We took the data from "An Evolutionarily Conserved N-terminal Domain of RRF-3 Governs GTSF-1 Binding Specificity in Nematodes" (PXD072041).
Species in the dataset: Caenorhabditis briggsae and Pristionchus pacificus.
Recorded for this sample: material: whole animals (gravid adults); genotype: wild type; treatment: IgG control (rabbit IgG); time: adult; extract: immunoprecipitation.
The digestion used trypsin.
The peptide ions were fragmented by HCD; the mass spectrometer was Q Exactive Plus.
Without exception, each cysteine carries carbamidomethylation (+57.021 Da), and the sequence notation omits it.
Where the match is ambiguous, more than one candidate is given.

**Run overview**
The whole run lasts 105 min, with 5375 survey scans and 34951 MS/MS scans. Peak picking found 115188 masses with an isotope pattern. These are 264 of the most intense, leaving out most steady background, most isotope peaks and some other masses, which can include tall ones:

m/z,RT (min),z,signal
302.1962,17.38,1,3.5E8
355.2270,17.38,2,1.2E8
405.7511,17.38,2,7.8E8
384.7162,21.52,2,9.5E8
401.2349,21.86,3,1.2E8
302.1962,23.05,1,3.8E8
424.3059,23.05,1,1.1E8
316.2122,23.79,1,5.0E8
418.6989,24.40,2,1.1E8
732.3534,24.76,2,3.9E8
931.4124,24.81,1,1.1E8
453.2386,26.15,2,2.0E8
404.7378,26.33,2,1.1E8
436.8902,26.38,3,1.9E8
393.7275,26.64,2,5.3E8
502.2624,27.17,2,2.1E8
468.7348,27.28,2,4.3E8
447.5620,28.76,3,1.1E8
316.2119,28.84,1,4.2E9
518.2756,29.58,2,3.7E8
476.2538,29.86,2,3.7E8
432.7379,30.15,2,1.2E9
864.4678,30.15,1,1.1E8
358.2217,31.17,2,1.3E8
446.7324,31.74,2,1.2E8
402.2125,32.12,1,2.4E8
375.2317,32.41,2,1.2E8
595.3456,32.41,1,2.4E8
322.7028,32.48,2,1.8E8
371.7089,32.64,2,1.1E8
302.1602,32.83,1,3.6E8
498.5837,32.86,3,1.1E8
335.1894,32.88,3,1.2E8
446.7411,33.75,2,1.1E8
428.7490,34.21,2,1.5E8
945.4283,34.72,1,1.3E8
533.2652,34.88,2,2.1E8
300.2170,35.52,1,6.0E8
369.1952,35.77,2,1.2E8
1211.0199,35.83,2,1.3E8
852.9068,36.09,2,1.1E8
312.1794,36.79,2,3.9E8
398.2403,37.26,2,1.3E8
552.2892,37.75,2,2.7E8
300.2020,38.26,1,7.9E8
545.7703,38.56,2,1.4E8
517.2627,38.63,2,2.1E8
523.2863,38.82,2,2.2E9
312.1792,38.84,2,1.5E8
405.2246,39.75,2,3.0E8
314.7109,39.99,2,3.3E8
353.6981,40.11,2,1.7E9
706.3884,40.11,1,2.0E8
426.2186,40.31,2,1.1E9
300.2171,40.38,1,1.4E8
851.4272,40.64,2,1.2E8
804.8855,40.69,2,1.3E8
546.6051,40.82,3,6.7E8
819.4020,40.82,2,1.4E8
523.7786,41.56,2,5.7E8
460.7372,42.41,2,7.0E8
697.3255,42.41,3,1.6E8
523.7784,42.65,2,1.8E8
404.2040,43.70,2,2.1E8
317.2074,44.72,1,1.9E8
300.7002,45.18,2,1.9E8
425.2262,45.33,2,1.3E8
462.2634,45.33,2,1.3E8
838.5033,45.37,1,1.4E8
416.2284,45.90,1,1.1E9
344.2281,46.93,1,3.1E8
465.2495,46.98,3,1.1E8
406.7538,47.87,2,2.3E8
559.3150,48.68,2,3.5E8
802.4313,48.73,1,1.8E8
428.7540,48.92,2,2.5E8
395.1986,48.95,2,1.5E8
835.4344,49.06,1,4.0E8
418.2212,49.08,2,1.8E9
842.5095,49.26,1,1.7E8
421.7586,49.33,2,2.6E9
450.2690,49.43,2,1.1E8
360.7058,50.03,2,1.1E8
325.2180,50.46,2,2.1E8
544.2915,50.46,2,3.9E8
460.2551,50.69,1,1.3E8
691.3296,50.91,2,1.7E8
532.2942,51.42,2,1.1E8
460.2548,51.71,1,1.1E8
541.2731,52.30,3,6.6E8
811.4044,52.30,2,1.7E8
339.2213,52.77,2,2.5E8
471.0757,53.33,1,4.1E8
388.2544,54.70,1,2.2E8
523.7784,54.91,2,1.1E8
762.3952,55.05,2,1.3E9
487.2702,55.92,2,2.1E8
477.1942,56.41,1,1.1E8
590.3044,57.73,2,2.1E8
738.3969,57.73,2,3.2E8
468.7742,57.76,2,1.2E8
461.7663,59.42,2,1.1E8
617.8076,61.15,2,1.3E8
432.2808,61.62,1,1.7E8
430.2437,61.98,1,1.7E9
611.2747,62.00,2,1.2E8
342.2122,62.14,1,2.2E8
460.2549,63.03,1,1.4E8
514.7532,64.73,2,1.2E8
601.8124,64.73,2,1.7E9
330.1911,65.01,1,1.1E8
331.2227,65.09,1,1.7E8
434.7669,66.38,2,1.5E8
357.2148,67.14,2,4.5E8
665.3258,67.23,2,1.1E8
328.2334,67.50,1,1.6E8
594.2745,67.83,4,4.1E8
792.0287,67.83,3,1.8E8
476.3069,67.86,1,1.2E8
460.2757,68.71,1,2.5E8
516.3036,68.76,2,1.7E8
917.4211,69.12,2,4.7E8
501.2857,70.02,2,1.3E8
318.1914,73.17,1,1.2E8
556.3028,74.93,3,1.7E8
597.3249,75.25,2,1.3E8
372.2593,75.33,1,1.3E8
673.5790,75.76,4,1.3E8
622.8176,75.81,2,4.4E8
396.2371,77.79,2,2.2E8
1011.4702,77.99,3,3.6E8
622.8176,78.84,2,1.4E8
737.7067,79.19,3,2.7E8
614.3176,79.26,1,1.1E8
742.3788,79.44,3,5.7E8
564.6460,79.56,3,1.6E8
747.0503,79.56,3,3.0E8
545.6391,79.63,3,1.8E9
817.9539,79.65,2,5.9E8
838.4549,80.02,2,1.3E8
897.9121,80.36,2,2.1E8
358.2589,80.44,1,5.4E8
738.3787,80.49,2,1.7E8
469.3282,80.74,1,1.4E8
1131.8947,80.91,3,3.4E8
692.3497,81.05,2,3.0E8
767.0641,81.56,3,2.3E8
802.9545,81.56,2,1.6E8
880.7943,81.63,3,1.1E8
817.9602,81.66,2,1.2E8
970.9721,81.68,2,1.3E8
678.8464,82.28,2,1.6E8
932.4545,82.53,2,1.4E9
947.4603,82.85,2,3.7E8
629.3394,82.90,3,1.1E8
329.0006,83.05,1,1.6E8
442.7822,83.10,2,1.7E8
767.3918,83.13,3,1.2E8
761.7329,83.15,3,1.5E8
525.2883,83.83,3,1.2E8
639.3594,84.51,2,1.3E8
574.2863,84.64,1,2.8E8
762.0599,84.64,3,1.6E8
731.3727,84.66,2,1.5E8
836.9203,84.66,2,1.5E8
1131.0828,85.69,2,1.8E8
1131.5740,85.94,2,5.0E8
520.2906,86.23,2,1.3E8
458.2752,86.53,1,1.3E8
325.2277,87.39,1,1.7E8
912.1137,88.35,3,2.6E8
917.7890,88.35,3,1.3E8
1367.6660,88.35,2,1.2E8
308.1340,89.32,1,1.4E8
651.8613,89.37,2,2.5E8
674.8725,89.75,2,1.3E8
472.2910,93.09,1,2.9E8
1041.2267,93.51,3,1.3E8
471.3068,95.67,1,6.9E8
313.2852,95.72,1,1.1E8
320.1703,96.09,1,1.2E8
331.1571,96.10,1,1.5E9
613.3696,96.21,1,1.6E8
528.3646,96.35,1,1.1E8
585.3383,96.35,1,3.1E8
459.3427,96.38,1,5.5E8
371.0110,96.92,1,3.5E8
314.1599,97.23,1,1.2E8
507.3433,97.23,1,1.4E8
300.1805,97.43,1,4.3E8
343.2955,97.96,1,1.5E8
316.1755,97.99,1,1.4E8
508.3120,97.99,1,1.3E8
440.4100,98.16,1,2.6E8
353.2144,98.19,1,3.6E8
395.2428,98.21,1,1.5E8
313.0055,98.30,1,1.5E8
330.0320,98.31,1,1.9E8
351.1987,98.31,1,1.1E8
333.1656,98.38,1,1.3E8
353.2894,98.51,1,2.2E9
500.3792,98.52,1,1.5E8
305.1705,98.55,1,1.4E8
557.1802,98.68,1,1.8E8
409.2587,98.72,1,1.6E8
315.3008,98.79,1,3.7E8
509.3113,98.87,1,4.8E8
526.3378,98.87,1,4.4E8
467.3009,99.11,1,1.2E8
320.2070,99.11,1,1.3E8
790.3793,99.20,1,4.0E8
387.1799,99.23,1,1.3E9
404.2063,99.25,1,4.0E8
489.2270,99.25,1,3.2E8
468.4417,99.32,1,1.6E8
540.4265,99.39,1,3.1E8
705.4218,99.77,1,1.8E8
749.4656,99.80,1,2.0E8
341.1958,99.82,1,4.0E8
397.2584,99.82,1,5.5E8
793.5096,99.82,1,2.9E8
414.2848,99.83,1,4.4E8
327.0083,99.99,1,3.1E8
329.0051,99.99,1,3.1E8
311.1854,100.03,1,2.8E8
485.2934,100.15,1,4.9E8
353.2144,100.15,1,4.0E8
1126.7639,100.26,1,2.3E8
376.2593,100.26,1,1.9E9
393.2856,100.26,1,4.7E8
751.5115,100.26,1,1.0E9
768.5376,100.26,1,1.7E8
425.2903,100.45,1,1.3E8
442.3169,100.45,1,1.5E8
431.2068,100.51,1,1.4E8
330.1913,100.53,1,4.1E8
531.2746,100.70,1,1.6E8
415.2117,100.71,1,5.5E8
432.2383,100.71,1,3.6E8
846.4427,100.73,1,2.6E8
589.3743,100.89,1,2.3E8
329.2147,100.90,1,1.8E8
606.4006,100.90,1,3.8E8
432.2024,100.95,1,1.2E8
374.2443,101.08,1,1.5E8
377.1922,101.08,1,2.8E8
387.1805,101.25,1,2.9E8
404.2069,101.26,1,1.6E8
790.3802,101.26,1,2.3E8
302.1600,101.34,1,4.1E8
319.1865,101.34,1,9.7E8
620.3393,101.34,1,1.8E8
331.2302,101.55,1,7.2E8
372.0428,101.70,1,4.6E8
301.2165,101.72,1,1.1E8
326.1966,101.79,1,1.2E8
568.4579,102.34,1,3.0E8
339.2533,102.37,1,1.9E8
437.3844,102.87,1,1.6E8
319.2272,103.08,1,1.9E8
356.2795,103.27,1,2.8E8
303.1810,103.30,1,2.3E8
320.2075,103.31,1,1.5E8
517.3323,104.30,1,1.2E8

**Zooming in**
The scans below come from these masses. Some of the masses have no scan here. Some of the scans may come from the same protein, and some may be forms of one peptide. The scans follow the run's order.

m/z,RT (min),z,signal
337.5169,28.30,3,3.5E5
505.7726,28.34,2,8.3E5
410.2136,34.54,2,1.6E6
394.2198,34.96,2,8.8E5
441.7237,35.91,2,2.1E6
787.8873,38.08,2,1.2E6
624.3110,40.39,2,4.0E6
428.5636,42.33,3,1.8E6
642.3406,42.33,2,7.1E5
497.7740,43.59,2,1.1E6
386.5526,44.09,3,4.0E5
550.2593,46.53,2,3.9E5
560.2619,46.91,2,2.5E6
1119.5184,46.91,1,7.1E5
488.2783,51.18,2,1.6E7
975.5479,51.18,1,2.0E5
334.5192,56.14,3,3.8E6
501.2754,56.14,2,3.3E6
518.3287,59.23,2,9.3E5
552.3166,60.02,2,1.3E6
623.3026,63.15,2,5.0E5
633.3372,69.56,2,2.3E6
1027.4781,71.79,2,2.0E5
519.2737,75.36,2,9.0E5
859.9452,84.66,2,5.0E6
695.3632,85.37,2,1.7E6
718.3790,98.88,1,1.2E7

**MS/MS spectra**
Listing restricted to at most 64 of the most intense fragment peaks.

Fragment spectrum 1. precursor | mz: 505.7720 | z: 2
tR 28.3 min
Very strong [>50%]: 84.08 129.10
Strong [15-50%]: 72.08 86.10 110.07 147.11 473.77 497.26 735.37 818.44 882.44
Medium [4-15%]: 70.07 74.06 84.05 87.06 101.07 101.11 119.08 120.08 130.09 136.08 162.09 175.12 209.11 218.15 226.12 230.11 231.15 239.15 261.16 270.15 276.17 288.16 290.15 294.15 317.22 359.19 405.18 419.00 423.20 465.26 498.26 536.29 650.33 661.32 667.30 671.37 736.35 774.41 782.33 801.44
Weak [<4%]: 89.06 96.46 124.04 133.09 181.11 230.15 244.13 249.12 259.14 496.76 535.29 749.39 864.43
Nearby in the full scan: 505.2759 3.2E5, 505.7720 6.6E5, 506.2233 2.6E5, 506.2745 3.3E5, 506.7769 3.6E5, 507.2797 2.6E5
Best hit: KFAELQM(ox)K (prob. 99%)
Fragment assignments:
129.10: y(1)-H2O
84.08: K-NH3 immonium
473.77: precursor-CH4SO^2
86.10: L/I immonium
882.44: y(7)
735.37: y(6)
147.11: y(1)
497.26: precursor-NH3^2
818.44: y(7)-CH4SO
671.37: y(6)-CH4SO
101.11: a(1)
294.15: y(2)
101.07: Q immonium
130.09: y(1)-NH3
230.11: b(4)-NH3^2
120.08: F immonium
84.05: E-H2O immonium
276.17: b(2)
405.18: y(3)-NH3
535.29: y(4)
259.14: b(2)-NH3
230.15: y(2)-CH4SO
496.76: precursor-H2O^2
864.43: b(7)

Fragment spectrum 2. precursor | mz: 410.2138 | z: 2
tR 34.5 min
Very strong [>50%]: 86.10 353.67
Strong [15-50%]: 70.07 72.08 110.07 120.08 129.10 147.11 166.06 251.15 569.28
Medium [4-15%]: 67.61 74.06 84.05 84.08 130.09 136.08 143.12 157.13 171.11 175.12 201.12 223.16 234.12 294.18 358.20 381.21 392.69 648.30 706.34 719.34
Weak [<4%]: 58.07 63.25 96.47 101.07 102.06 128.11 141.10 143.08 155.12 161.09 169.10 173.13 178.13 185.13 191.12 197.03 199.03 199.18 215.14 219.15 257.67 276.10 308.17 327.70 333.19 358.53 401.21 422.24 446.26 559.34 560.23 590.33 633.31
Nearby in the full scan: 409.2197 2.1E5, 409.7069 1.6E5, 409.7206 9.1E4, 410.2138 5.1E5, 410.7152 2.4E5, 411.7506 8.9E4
Best hit: IHGMSFK (prob. 99%)
Fragment assignments:
353.67: y(6)^2
86.10: L/I immonium
569.28: y(5)
251.15: b(2)
129.10: y(1)-H2O
147.11: y(1)
110.07: H immonium
120.08: F immonium
84.08: K-NH3 immonium
223.16: a(2)
130.09: y(1)-NH3
706.34: y(6)
294.18: y(2)
381.21: y(3)
401.21: precursor-H2O^2
308.17: b(3)
276.10: GMS internal

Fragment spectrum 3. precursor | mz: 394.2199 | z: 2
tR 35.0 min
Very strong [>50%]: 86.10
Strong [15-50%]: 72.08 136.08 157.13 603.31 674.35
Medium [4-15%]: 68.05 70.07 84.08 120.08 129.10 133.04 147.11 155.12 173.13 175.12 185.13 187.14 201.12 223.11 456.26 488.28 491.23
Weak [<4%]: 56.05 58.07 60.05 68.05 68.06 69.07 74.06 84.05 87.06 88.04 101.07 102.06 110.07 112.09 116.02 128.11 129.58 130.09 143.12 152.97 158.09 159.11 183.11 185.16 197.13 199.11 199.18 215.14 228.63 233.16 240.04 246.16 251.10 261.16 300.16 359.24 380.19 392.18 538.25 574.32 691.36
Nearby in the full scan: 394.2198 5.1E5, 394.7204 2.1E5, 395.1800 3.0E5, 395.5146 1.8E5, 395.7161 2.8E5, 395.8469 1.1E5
Best hit: IADELAR (prob. 95%)
Fragment assignments:
86.10: L/I immonium
157.13: a(2)
674.35: y(6)
603.31: y(5)
185.13: b(2)
175.12: y(1)
488.28: y(4)
102.06: E immonium
359.24: y(3)
84.05: E-H2O immonium
88.04: D immonium
300.16: b(3)
158.09: y(1)-NH3
112.09: R-NH3 immonium
246.16: y(2)

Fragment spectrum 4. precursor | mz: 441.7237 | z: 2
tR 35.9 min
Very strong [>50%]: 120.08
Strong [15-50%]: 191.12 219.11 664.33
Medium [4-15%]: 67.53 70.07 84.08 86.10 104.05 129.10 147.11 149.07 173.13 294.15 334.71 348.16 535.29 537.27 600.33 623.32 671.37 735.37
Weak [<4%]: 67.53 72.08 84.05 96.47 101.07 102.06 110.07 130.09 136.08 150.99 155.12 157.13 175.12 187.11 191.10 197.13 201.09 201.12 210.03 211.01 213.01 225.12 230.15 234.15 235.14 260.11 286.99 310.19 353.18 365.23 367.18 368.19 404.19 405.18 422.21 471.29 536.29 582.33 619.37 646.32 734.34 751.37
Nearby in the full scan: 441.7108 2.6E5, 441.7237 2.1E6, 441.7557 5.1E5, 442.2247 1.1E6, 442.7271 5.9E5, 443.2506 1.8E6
Relative to scan 1, this peptide measures about 128.10 Da lighter. Recurring here: scan 1's y(1), y(2), y(4) and y(6).
Best hit: FAELQM(ox)K (prob. 99%)
Fragment assignments:
120.08: F immonium
191.12: a(2)
219.11: b(2)
664.33: y(5)
735.37: y(6)
600.33: y(5)-CH4SO
104.05: M immonium
86.10: L/I immonium
535.29: y(4)
294.15: y(2)
671.37: y(6)-CH4SO
129.10: y(1)-H2O
147.11: y(1)
84.08: K-NH3 immonium
348.16: b(3)
646.32: y(5)-H2O
471.29: y(4)-CH4SO
201.09: AE internal
102.06: E immonium
405.18: y(3)-NH3
422.21: y(3)
130.09: y(1)-NH3
101.07: Q immonium
368.19: y(6)^2
84.05: E-H2O immonium
230.15: y(2)-CH4SO

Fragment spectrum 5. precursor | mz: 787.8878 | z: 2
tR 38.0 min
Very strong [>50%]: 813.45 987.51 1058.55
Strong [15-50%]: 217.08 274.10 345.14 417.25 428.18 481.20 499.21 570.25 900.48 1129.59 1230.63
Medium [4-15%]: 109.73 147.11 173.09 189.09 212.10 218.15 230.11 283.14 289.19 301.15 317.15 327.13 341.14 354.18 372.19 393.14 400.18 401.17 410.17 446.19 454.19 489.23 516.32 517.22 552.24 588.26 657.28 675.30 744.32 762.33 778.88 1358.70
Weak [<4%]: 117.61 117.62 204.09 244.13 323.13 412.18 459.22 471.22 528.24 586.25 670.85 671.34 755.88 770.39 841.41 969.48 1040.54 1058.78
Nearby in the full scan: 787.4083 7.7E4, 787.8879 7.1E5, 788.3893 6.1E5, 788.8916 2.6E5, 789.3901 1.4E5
Best hit: SEGATAASSPAEVGAAAK (prob. 99%)
Fragment assignments:
987.51: y(11)
1058.55: y(12)
813.45: y(9)
900.48: y(10)
1129.59: y(13)
1230.63: y(14)
274.10: b(3)
499.21: b(6)-H2O
428.18: b(5)-H2O
345.14: b(4)
570.25: b(7)-H2O
417.25: y(5)
217.08: b(2)
778.88: precursor-H2O^2
517.22: b(6)
317.15: a(4)
446.19: b(5)
516.32: y(6)
289.19: y(3)
588.26: b(7)
189.09: a(2)
657.28: b(8)-H2O
230.11: GAT internal
1358.70: y(16)
744.32: b(9)-H2O
327.13: b(4)-H2O
212.10: GAT-H2O internal
218.15: y(2)
173.09: AT internal
675.30: b(8)
489.23: a(6)
762.33: b(9)
147.11: y(1)
301.15: GATA internal
1040.54: y(12)-H2O
670.85: y(16)-H2O^2
244.13: ATA internal
671.34: y(16)-NH3^2

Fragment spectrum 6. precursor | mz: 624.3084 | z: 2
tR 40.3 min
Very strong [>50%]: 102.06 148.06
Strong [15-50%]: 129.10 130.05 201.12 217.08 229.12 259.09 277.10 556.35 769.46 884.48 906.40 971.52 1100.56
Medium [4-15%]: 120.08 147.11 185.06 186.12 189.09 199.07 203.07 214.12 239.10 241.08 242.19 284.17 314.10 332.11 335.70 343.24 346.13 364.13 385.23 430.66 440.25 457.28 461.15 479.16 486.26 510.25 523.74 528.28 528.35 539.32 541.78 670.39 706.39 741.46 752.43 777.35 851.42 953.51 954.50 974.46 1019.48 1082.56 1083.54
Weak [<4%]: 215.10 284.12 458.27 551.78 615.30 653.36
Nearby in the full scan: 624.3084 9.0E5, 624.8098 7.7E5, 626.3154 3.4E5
Best hit: KLTNVNVDSEE (prob. 99%)
Fragment assignments:
148.06: y(1)
102.06: E immonium
259.09: y(2)-H2O
884.48: b(8)
217.08: SE internal
769.46: b(7)
130.05: y(1)-H2O
1100.56: b(10)
971.52: b(9)
556.35: b(5)
277.10: y(2)
199.07: SE-H2O internal
314.10: DSE-H2O internal
670.39: b(6)
953.51: b(9)-H2O
214.12: NV internal
189.09: SE-CO internal
346.13: y(3)-H2O
364.13: y(3)
539.32: b(5)-NH3
1082.56: b(10)-H2O
332.11: DSE internal
203.07: DS internal
343.24: b(3)
335.70: b(6)^2
440.25: b(4)-NH3
541.78: b(10)-H2O^2
479.16: y(4)
461.15: y(4)-H2O
242.19: b(2)
752.43: b(7)-NH3
385.23: b(7)^2
457.28: b(4)
186.12: NV-CO internal
528.35: a(5)
185.06: DS-H2O internal
1083.54: b(10)-NH3
741.46: a(7)
486.26: b(9)^2
215.10: VD internal
615.30: precursor-H2O^2
653.36: b(6)-NH3

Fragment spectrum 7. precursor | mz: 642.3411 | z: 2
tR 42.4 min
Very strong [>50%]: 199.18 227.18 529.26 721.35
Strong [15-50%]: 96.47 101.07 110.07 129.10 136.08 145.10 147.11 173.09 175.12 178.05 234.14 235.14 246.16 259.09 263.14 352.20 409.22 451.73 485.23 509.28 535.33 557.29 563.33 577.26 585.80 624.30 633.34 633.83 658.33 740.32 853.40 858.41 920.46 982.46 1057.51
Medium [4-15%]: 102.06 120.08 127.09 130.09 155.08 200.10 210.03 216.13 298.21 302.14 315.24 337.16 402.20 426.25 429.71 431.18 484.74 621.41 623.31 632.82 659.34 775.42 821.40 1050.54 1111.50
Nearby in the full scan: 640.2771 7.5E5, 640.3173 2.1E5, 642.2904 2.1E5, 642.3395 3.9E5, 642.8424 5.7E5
Best hit: LLAQHPDFQSK (prob. 99%)
Fragment assignments:
721.35: y(6)
199.18: a(2)
227.18: b(2)
529.26: y(9)^2
858.41: y(7)
129.10: y(1)-H2O
563.33: b(5)
147.11: y(1)
234.14: y(2)
1057.51: y(9)
633.83: precursor-NH3^2
110.07: H immonium
535.33: a(5)
101.07: Q immonium
585.80: y(10)^2
509.28: y(4)
633.34: precursor-H2O^2
485.23: y(8)-NH3^2
624.30: y(5)
130.09: y(1)-NH3
298.21: b(3)
200.10: AQ internal
337.16: AQH internal
429.71: y(7)^2
484.74: y(8)-H2O^2
1050.54: b(9)
775.42: b(7)
120.08: F immonium
216.13: y(2)-H2O
Likely also present: TAEELYESDAR (2+), giving b(2) 173.09, y(1) 175.12, y(2) 246.16, b(3) 302.14, b(4) 431.18, y(5) 577.26, y(6) 740.32, y(7) 853.40, y(9) 1111.50

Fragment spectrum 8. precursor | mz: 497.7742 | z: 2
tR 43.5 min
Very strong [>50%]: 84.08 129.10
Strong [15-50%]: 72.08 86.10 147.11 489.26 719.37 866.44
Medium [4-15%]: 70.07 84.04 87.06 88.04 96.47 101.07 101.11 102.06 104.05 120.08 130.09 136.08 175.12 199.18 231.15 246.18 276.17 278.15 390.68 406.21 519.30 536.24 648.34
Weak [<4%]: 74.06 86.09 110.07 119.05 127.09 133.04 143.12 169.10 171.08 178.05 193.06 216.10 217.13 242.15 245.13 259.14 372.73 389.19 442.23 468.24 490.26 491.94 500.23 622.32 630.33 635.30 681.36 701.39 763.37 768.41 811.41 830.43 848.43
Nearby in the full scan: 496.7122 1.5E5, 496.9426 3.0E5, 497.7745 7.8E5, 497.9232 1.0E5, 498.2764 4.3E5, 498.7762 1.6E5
Relative to scan 1, this peptide measures about 16.00 Da lighter. Shared peaks include that scan's b(2) and y(1). Moved by the same mass: scan 1's b(7) to 848.43, y(2) to 278.15, y(4) to 519.30, y(6) to 719.37, y(7) to 866.44.
Best hit: KFAELQMK (prob. 99%)
Fragment assignments:
129.10: y(1)-H2O
84.08: K-NH3 immonium
86.10: L/I immonium
866.44: y(7)
719.37: y(6)
147.11: y(1)
489.26: precursor-NH3^2
120.08: F immonium
101.11: a(1)
130.09: y(1)-NH3
278.15: y(2)
104.05: M immonium
84.04: E-H2O immonium
648.34: y(5)
102.06: E immonium
101.07: Q immonium
519.30: y(4)
406.21: y(3)
276.17: b(2)
259.14: b(2)-NH3
848.43: b(7)
830.43: b(7)-H2O
389.19: y(3)-NH3
630.33: y(5)-H2O
442.23: AELQ internal

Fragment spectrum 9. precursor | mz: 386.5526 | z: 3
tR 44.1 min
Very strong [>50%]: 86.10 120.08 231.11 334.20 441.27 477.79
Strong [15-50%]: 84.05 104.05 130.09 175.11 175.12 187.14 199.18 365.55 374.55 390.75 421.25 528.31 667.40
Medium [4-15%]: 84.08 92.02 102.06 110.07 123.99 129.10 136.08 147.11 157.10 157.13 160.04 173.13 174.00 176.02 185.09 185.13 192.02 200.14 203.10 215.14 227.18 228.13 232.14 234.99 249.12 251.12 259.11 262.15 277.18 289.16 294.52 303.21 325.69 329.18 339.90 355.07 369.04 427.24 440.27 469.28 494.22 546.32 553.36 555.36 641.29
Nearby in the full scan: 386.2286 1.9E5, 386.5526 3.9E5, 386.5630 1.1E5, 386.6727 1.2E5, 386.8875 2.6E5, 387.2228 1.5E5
Best hit: EFTINLHKR (prob. 99%)
Fragment assignments:
86.10: L/I immonium
441.27: y(7)^2
120.08: F immonium
334.20: y(5)^2
390.75: y(6)^2
667.40: y(5)
84.05: E-H2O immonium
175.12: y(1)
249.12: a(2)
110.07: H immonium
440.27: y(3)
84.08: K-NH3 immonium
325.69: y(5)-NH3^2
102.06: a(1)
553.36: y(4)
329.18: TIN internal
277.18: y(4)^2
294.52: y(7)^3
259.11: b(2)-H2O
303.21: y(2)

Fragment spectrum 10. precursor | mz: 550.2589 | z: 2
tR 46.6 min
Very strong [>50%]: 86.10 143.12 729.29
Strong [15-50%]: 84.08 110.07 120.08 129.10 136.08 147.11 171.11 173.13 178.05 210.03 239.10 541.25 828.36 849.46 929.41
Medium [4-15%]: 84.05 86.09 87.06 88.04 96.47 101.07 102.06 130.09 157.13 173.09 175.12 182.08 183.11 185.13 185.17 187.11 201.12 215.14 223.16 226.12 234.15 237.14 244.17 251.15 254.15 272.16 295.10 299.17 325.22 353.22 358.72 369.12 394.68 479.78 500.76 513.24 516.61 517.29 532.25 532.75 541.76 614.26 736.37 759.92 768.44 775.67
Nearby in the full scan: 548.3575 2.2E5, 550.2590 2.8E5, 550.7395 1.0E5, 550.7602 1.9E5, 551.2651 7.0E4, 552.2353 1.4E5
Best hit: GLTVDYCGSK (prob. 95%)
Fragment assignments:
86.10: L/I immonium
143.12: a(2)
729.29: y(6)
129.10: y(1)-H2O
171.11: b(2)
173.13: TV-CO internal
929.41: y(8)
136.08: Y immonium
828.36: y(7)
84.08: K-NH3 immonium
541.25: precursor-H2O^2
147.11: y(1)
201.12: TV internal
614.26: y(5)
272.16: b(3)
88.04: D immonium
254.15: b(3)-H2O
234.15: y(2)
215.14: LT internal
130.09: y(1)-NH3
244.17: a(3)
183.11: TV-H2O internal
353.22: b(4)-H2O
513.24: y(9)-NH3^2

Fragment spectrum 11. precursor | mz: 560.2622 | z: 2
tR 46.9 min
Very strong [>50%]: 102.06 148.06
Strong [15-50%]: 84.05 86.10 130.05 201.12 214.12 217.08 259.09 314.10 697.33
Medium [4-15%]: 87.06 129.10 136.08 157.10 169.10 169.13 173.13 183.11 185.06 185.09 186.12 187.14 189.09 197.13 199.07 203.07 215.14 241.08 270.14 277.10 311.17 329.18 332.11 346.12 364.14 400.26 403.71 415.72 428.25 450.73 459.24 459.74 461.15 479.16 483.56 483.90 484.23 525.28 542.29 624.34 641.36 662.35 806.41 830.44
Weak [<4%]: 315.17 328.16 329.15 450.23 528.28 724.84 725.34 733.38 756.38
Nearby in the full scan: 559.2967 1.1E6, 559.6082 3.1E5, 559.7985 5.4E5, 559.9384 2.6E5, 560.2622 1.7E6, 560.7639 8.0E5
Relative to scan 6, this peptide measures about 128.09 Da lighter. The peaks in common include that scan's y(1), y(2), y(3) and y(4). Shifted by that mass: that scan's b(3) to 215.14 (b(2) here), b(4) to 329.18 (b(3) here), b(5) to 428.25 (b(4) here), b(6) to 542.29 (b(5) here), b(7) to 641.36 (b(6) here).
Best hit: LTNVNVDSEE (prob. 99%)
Fragment assignments:
148.06: y(1)
102.06: E immonium
259.09: y(2)-H2O
86.10: L/I immonium
130.05: y(1)-H2O
84.05: E-H2O immonium
217.08: SE internal
314.10: DSE-H2O internal
214.12: NV internal
329.18: b(3)
428.25: b(4)
641.36: b(6)
277.10: y(2)
542.29: b(5)
187.14: a(2)
311.17: b(3)-H2O
87.06: N immonium
400.26: a(4)
186.12: NV-CO internal
215.14: b(2)
199.07: SE-H2O internal
479.16: y(4)
346.12: y(3)-H2O
461.15: y(4)-H2O
624.34: b(6)-NH3
332.11: DSE internal
189.09: SE-CO internal
185.06: DS-H2O internal
203.07: DS internal
364.14: y(3)
197.13: b(2)-H2O
329.15: NVD internal
328.16: NVN internal
756.38: b(7)
315.17: TNV internal

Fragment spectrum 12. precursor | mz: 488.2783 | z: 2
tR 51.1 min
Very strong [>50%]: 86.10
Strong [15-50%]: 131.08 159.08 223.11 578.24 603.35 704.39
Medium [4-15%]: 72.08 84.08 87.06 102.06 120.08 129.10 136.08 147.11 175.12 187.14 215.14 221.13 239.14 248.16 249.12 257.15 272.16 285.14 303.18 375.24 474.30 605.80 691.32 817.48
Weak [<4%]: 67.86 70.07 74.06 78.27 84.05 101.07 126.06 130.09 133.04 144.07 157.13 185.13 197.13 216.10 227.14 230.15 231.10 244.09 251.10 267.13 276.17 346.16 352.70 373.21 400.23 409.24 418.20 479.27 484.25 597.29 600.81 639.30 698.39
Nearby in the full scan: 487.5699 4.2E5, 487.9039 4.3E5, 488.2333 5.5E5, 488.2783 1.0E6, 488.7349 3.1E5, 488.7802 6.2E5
Best hit: SAITEVVTR (prob. 99%)
Fragment assignments:
86.10: L/I immonium
704.39: y(6)
159.08: b(2)
603.35: y(5)
131.08: a(2)
817.48: y(7)
474.30: y(4)
215.14: IT internal
272.16: b(3)
175.12: y(1)
375.24: y(3)
102.06: E immonium
72.08: V immonium
187.14: IT-CO internal
409.24: y(7)^2
373.21: b(4)
400.23: y(7)-H2O^2
276.17: y(2)
74.06: T immonium
479.27: precursor-H2O^2
231.10: TE internal
84.05: E-H2O immonium
157.13: AI-CO internal
197.13: IT-H2O internal
352.70: y(6)^2
185.13: AI internal

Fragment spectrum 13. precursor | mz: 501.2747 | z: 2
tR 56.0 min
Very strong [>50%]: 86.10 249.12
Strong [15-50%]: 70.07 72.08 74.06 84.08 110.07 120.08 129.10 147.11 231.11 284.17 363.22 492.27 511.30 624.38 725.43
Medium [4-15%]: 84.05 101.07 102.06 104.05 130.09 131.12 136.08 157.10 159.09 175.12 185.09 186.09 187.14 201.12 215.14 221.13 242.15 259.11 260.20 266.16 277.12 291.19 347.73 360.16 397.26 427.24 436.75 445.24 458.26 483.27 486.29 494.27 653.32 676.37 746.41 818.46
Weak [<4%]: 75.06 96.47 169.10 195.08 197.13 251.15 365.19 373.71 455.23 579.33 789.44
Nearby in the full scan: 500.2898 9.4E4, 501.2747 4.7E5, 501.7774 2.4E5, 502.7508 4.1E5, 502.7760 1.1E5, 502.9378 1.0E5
Against scan 9, this peptide measures about 156.10 Da lighter. Shifted by that mass, divided by the ion's charge: that scan's y(2) to 147.11 (y(1) here), y(3) to 284.17 (y(2) here), y(4) to 397.26 (y(3) here), y(5) to 511.30 (y(4) here), y(7)^2 to 363.22 (y(6)^2 here).
Best hit: EFTINLHK (prob. 99%)
Fragment assignments:
86.10: L/I immonium
249.12: a(2)
492.27: precursor-H2O^2
120.08: F immonium
725.43: y(6)
511.30: y(4)
147.11: y(1)
74.06: T immonium
284.17: y(2)
110.07: H immonium
84.08: K-NH3 immonium
624.38: y(5)
363.22: y(6)^2
129.10: y(1)-H2O
102.06: a(1)
360.16: b(3)-H2O
130.09: y(1)-NH3
187.14: TI-CO internal
259.11: b(2)-H2O
84.05: E-H2O immonium
277.12: b(2)
397.26: y(3)
215.14: TI internal
494.27: y(4)-NH3
436.75: y(7)^2
266.16: y(2)-H2O
197.13: TI-H2O internal
251.15: LH internal
365.19: NLH internal

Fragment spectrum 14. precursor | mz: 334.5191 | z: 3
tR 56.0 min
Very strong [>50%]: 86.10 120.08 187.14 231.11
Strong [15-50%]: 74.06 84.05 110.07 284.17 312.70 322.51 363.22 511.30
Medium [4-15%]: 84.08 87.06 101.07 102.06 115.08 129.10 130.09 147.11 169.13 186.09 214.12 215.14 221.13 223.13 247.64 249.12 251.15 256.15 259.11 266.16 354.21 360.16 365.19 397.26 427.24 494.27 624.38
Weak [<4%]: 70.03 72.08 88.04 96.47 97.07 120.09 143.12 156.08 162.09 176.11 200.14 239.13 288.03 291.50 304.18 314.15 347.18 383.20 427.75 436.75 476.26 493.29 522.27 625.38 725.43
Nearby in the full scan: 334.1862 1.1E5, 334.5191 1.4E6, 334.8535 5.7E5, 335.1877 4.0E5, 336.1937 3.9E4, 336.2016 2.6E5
The same neutral mass as scan 13, in a different charge state and at about the same time. Recurring here: that scan's y(1), y(2), y(3), y(4), y(5), y(6), y(6)^2 and y(7)^2.
Best hit: EFTINLHK (prob. 99%)
Fragment assignments:
187.14: TI-CO internal
120.08: F immonium
86.10: L/I immonium
511.30: y(4)
84.05: E-H2O immonium
74.06: y(1)^2
363.22: y(6)^2
312.70: y(5)^2
284.17: y(2)
110.07: H immonium
84.08: K-NH3 immonium
256.15: y(4)^2
215.14: TI internal
249.12: a(2)
147.11: y(1)
102.06: a(1)
259.11: b(2)-H2O
397.26: y(3)
494.27: y(4)-NH3
266.16: y(2)-H2O
365.19: NLH internal
624.38: y(5)
130.09: y(1)-NH3
87.06: N immonium
129.10: y(1)-H2O
247.64: y(4)-NH3^2
354.21: y(6)-H2O^2
360.16: b(3)-H2O
251.15: LH internal
436.75: y(7)^2
493.29: y(4)-H2O
291.50: y(7)^3
725.43: y(6)
304.18: y(5)-NH3^2
427.75: y(7)-H2O^2

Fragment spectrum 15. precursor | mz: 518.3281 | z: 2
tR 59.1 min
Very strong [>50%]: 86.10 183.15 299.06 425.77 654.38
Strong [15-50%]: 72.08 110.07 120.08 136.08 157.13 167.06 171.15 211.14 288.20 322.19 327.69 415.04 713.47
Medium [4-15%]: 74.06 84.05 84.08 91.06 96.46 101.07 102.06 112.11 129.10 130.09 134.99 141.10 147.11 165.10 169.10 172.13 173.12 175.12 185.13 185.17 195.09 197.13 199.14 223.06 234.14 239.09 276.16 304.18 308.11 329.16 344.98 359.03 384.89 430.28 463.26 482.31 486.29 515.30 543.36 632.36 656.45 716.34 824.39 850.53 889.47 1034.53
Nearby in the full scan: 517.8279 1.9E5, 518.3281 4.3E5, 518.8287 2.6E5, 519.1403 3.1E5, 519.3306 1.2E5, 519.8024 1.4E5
Best hit: ALHGLIVGVR as its M+1 isotope (prob. 99%)
Fragment assignments:
425.77: y(8)^2
86.10: L/I immonium
72.08: V immonium
110.07: H immonium
713.47: y(7)
157.13: a(2)
322.19: b(3)
175.12: y(1)
543.36: y(5)
850.53: y(8)
185.13: b(2)
482.31: y(9)^2
304.18: b(3)-H2O
656.45: y(6)
430.28: y(4)

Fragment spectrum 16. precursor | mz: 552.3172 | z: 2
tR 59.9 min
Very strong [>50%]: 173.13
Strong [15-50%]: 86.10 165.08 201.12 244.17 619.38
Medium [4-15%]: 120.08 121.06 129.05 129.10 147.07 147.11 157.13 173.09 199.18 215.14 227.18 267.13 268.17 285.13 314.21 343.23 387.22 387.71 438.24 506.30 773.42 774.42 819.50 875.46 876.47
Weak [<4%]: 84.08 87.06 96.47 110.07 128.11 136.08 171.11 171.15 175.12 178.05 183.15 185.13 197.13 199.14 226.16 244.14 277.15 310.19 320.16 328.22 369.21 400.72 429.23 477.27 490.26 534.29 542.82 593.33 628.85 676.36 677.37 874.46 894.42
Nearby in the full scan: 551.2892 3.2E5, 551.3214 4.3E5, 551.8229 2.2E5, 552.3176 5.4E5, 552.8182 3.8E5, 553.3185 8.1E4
Best hit: not identified
A peptide near this m/z would explain some peaks: LITPSVVSER (2+), giving y(1) 175.12, b(2) 227.18, b(3) 328.22, y(4) 490.26, y(6) 676.36, y(7) 773.42, y(8) 874.46

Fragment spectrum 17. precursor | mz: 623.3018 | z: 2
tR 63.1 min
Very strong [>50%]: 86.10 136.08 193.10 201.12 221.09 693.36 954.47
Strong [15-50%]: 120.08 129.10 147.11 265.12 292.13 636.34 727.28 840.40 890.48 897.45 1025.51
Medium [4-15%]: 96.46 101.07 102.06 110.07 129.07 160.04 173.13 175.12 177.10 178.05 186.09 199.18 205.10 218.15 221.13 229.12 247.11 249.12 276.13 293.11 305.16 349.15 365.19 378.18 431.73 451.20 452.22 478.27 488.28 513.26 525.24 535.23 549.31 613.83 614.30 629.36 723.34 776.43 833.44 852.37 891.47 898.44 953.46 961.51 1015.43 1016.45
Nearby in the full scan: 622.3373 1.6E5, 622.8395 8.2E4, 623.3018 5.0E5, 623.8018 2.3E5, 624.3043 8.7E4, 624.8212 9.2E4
Best hit: GYAGGFGSALM(ox)AK (prob. 99%)
Fragment assignments:
221.09: b(2)
193.10: a(2)
693.36: y(7)
86.10: L/I immonium
136.08: Y immonium
954.47: y(10)
201.12: y(2)-NH3
120.08: F immonium
1025.51: y(11)
292.13: b(3)
897.45: y(9)
147.11: y(1)
129.10: y(1)-H2O
636.34: y(6)
890.48: y(10)-CH4SO
186.09: AGG internal
365.19: y(3)
629.36: y(7)-CH4SO
961.51: y(11)-CH4SO
218.15: y(2)
614.30: precursor-H2O^2
101.07: AG-CO internal
478.27: y(4)
549.31: y(5)
349.15: b(4)
129.07: AG internal
177.10: GF-CO internal
205.10: GF internal
513.26: y(11)^2
535.23: b(6)-H2O
776.43: y(8)-CH4SO

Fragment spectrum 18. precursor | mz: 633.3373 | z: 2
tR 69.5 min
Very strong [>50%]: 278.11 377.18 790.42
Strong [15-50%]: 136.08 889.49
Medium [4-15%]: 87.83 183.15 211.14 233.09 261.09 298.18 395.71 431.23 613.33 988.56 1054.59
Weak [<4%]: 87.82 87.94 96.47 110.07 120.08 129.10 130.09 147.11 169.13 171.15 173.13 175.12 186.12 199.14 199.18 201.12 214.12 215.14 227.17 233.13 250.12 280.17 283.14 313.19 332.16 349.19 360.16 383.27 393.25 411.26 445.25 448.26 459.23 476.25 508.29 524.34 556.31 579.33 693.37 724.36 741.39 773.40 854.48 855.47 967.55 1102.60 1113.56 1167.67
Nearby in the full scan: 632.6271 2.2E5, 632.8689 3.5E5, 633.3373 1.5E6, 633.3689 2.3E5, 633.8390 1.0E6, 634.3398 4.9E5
Best hit: YNVVPNAGYLR (prob. 99%)
Fragment assignments:
790.42: y(7)
278.11: b(2)
377.18: b(3)
136.08: Y immonium
889.49: y(8)
988.56: y(9)
395.71: y(7)^2
261.09: b(2)-NH3
250.12: a(2)
175.12: y(1)
476.25: b(4)
448.26: a(4)
313.19: NVV internal
349.19: a(3)
214.12: NV internal
171.15: VV-CO internal
773.40: y(7)-NH3
693.37: y(6)
445.25: y(8)^2
186.12: NV-CO internal
360.16: b(3)-NH3
1102.60: y(10)
283.14: PNA internal
459.23: b(4)-NH3
579.33: y(5)
199.14: VV internal
508.29: y(4)

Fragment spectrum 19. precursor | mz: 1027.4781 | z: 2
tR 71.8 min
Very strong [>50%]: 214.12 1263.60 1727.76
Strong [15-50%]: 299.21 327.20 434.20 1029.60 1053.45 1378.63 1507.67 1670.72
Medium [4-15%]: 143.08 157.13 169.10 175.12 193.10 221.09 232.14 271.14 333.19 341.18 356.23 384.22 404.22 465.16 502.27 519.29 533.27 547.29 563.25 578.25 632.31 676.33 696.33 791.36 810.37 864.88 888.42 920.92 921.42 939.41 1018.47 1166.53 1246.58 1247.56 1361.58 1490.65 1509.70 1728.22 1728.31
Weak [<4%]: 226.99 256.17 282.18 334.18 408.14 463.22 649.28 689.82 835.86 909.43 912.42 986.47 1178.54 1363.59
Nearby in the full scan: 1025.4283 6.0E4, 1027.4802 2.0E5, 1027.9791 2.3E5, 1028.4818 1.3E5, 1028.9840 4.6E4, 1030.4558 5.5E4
Best hit: AAAIGYEDPINENYEATGR (prob. 99%)
Fragment assignments:
1263.60: y(11)
214.12: b(3)
1727.76: y(15)
1378.63: y(12)
1507.67: y(13)
299.21: a(4)
1053.45: y(9)
1670.72: y(14)
327.20: b(4)
232.14: y(2)
632.31: y(11)^2
791.36: b(8)
939.41: y(8)
921.42: y(8)-H2O
810.37: y(7)
333.19: y(3)
547.29: b(6)
143.08: b(2)
404.22: y(4)
384.22: b(5)
533.27: y(5)
465.16: GYED internal
696.33: y(6)
519.29: a(6)
356.23: a(5)
221.09: GY internal
676.33: b(7)
1018.47: precursor-H2O^2
1166.53: y(10)
920.92: y(16)^2
888.42: b(9)
193.10: GY-CO internal
1246.58: y(11)-NH3
1490.65: y(13)-NH3
175.12: y(1)
1361.58: y(12)-NH3
912.42: y(16)-NH3^2
689.82: y(12)^2
835.86: y(14)^2
463.22: IGYE internal
334.18: IGY internal
408.14: YED internal

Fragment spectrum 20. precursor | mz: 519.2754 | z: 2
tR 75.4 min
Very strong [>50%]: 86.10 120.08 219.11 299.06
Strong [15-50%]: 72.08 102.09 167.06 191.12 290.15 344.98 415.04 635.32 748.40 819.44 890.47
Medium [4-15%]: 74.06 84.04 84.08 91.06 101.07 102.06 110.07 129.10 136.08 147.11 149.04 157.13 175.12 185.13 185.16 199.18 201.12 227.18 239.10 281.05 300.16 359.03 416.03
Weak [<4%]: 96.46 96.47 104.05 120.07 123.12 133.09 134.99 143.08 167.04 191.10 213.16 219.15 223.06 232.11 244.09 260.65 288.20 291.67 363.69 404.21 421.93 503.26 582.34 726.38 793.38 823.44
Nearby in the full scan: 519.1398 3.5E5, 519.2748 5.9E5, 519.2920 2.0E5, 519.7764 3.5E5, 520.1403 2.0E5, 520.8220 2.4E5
Best hit: FAALDPTFR (prob. 90%)
Fragment assignments:
120.08: F immonium
86.10: L/I immonium
219.11: b(2)
191.12: a(2)
819.44: y(7)
290.15: b(3)
635.32: y(5)
890.47: y(8)
748.40: y(6)
175.12: y(1)
185.13: AL internal
157.13: AL-CO internal
74.06: T immonium
300.16: ALD internal
260.65: y(4)^2
143.08: AA internal
503.26: y(4)-NH3

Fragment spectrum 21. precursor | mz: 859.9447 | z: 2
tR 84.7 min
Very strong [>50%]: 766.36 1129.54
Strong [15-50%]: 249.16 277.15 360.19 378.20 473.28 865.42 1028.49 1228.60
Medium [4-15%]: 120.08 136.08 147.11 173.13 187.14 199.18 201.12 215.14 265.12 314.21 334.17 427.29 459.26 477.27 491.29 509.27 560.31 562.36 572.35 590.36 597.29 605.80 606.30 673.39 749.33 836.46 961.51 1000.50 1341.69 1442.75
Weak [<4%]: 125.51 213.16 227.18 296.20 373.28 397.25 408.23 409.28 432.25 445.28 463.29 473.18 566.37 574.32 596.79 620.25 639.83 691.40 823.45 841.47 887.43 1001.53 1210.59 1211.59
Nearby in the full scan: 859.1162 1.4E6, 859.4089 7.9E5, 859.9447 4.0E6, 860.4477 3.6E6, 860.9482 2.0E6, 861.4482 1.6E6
Best hit: LYTLVTYVPCTNFK (prob. 99%)
Fragment assignments:
766.36: y(6)
1129.54: y(9)
378.20: b(3)
360.19: b(3)-H2O
865.42: y(7)
1228.60: y(10)
1028.49: y(8)
277.15: b(2)
249.16: a(2)
473.28: b(4)-H2O
215.14: TL internal
136.08: Y immonium
491.29: b(4)
477.27: YTLV internal
314.21: TLV internal
187.14: TL-CO internal
1341.69: y(11)
1442.75: y(12)
120.08: F immonium
572.35: b(5)-H2O
836.46: b(7)-H2O
147.11: y(1)
590.36: b(5)
201.12: VT internal
173.13: VT-CO internal
673.39: b(6)-H2O
509.27: y(4)
606.30: y(10)-NH3^2
562.36: a(5)
749.33: y(6)-NH3
265.12: YT internal
605.80: y(10)-H2O^2
473.18: PCTN internal
213.16: LV internal
620.25: PCTNF internal
463.29: a(4)
408.23: y(3)
691.40: b(6)
296.20: TLV-H2O internal

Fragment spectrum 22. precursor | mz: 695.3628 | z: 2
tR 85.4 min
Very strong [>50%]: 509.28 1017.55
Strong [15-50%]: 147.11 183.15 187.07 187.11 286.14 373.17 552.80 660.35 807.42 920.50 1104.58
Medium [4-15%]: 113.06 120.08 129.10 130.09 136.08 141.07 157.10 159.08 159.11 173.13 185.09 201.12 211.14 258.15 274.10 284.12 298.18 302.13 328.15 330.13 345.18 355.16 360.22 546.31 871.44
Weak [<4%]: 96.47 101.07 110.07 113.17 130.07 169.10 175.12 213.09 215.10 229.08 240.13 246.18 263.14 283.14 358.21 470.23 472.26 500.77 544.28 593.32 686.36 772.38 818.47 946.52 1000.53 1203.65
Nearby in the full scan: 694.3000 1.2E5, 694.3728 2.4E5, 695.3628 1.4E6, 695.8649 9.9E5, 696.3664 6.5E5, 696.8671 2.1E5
Best hit: ADVSPLFNWNVK (prob. 99%)
Fragment assignments:
1017.55: y(8)
509.28: y(8)^2
286.14: b(3)
807.42: y(6)
373.17: b(4)
1104.58: y(9)
187.11: VS internal
552.80: y(9)^2
187.07: b(2)
660.35: y(5)
147.11: y(1)
183.15: PL-CO internal
920.50: y(7)
355.16: b(4)-H2O
211.14: PL internal
120.08: F immonium
258.15: a(3)
546.31: y(4)
159.08: a(2)
302.13: DVS internal
129.10: y(1)-H2O
185.09: SP internal
360.22: y(3)
130.09: y(1)-NH3
159.11: VS-CO internal
345.18: a(4)
298.18: SPL internal
157.10: SP-CO internal
284.12: DVS-H2O internal
686.36: precursor-H2O^2
246.18: y(2)
1203.65: y(10)
544.28: y(9)-NH3^2
472.26: PLFN internal
169.10: VS-H2O internal
500.77: y(8)-NH3^2
1000.53: y(8)-NH3
215.10: DV internal
358.21: PLF internal
772.38: PLFNWN internal
470.23: b(5)
593.32: y(10)-H2O^2

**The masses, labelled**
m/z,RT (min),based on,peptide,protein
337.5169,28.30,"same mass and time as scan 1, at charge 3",KFAELQM(ox)K,Large ribosomal subunit protein eL31 (A0A8R1UGL6)
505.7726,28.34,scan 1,KFAELQM(ox)K,Large ribosomal subunit protein eL31 (A0A8R1UGL6)
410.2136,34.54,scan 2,IHGMSFK,Large ribosomal subunit protein eL31 (A0A8R1UGL6)
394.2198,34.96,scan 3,IADELAR,Proline dehydrogenase (A0A2A6CBI3)
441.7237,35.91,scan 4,FAELQM(ox)K,Large ribosomal subunit protein eL31 (A0A8R1UGL6)
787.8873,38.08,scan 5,SEGATAASSPAEVGAAAK,3-hydroxyisobutyrate dehydrogenase (A0A2A6BBG3)
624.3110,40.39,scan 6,KLTNVNVDSEE,Large ribosomal subunit protein eL31 (A0A8R1UGL6)
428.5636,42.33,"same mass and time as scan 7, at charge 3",LLAQHPDFQSK,3-hydroxyisobutyrate dehydrogenase (A0A2A6BBG3)
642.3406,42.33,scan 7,LLAQHPDFQSK,3-hydroxyisobutyrate dehydrogenase (A0A2A6BBG3)
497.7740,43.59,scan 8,KFAELQMK,Large ribosomal subunit protein eL31 (A0A8R1UGL6)
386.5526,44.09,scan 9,EFTINLHKR,Large ribosomal subunit protein eL31 (A0A8R1UGL6)
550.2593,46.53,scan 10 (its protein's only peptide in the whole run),GLTVDYCGSK,RNA binding protein (A0A2A6BXK7) (rests on one peptide)
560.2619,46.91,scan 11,LTNVNVDSEE,Large ribosomal subunit protein eL31 (A0A8R1UGL6)
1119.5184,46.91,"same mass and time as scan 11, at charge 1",LTNVNVDSEE,Large ribosomal subunit protein eL31 (A0A8R1UGL6)
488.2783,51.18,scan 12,SAITEVVTR,Large ribosomal subunit protein eL31 (A0A8R1UGL6)
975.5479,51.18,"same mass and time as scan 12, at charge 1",SAITEVVTR,Large ribosomal subunit protein eL31 (A0A8R1UGL6)
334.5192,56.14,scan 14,EFTINLHK,Large ribosomal subunit protein eL31 (A0A8R1UGL6)
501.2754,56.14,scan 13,EFTINLHK,Large ribosomal subunit protein eL31 (A0A8R1UGL6)
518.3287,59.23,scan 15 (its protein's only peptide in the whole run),ALHGLIVGVR as its M+1 isotope,RNA binding protein (A0A2A6BXK7) (rests on one peptide)
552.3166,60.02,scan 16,no label,-
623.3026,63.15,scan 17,GYAGGFGSALM(ox)AK,3-hydroxyisobutyrate dehydrogenase (A0A2A6BBG3)
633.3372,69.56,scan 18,YNVVPNAGYLR,Signal peptidase complex subunit 3 (A0A2A6BGH3)
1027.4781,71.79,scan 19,AAAIGYEDPINENYEATGR,Proline dehydrogenase (A0A2A6CBI3)
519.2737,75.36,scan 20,FAALDPTFR,Proline dehydrogenase (A0A2A6CBI3)
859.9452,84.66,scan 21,LYTLVTYVPCTNFK,Large ribosomal subunit protein eL31 (A0A8R1UGL6)
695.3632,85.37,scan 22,ADVSPLFNWNVK,Signal peptidase complex subunit 3 (A0A2A6BGH3)
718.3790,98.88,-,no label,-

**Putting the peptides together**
- Scans 1, 2, 4, 6, 8, 9, 11, 12, 13, 14 and 21: 9 peptides of Large ribosomal subunit protein eL31 (WBGene00117431, A0A8R1UGL6, Pristionchus pacificus). These scans cover residues 16-40, 52-59 and 103-127 of its 127 residues.
- Scans 3, 19 and 20: 3 peptides of Proline dehydrogenase (WBGene00277116, A0A2A6CBI3, Pristionchus pacificus). These scans cover residues 64-72, 455-473 and 482-488 of its 602 residues.
- Scans 5, 7 and 17: 3 peptides of 3-hydroxyisobutyrate dehydrogenase (WBGene00109461, A0A2A6BBG3, Pristionchus pacificus). These scans cover residues 161-178, 356-368 and 396-406 of its 745 residues.
- Scans 10 and 15: 2 peptides of RNA binding protein (WBGene00106200, A0A2A6BXK7, Pristionchus pacificus). These scans cover residues 390-399 and 430-439 of its 640 residues.
- Scans 18 and 22: 2 peptides of Signal peptidase complex subunit 3 (WBGene00204522, A0A2A6BGH3, Pristionchus pacificus). These scans cover residues 77-88 and 153-163 of its 188 residues.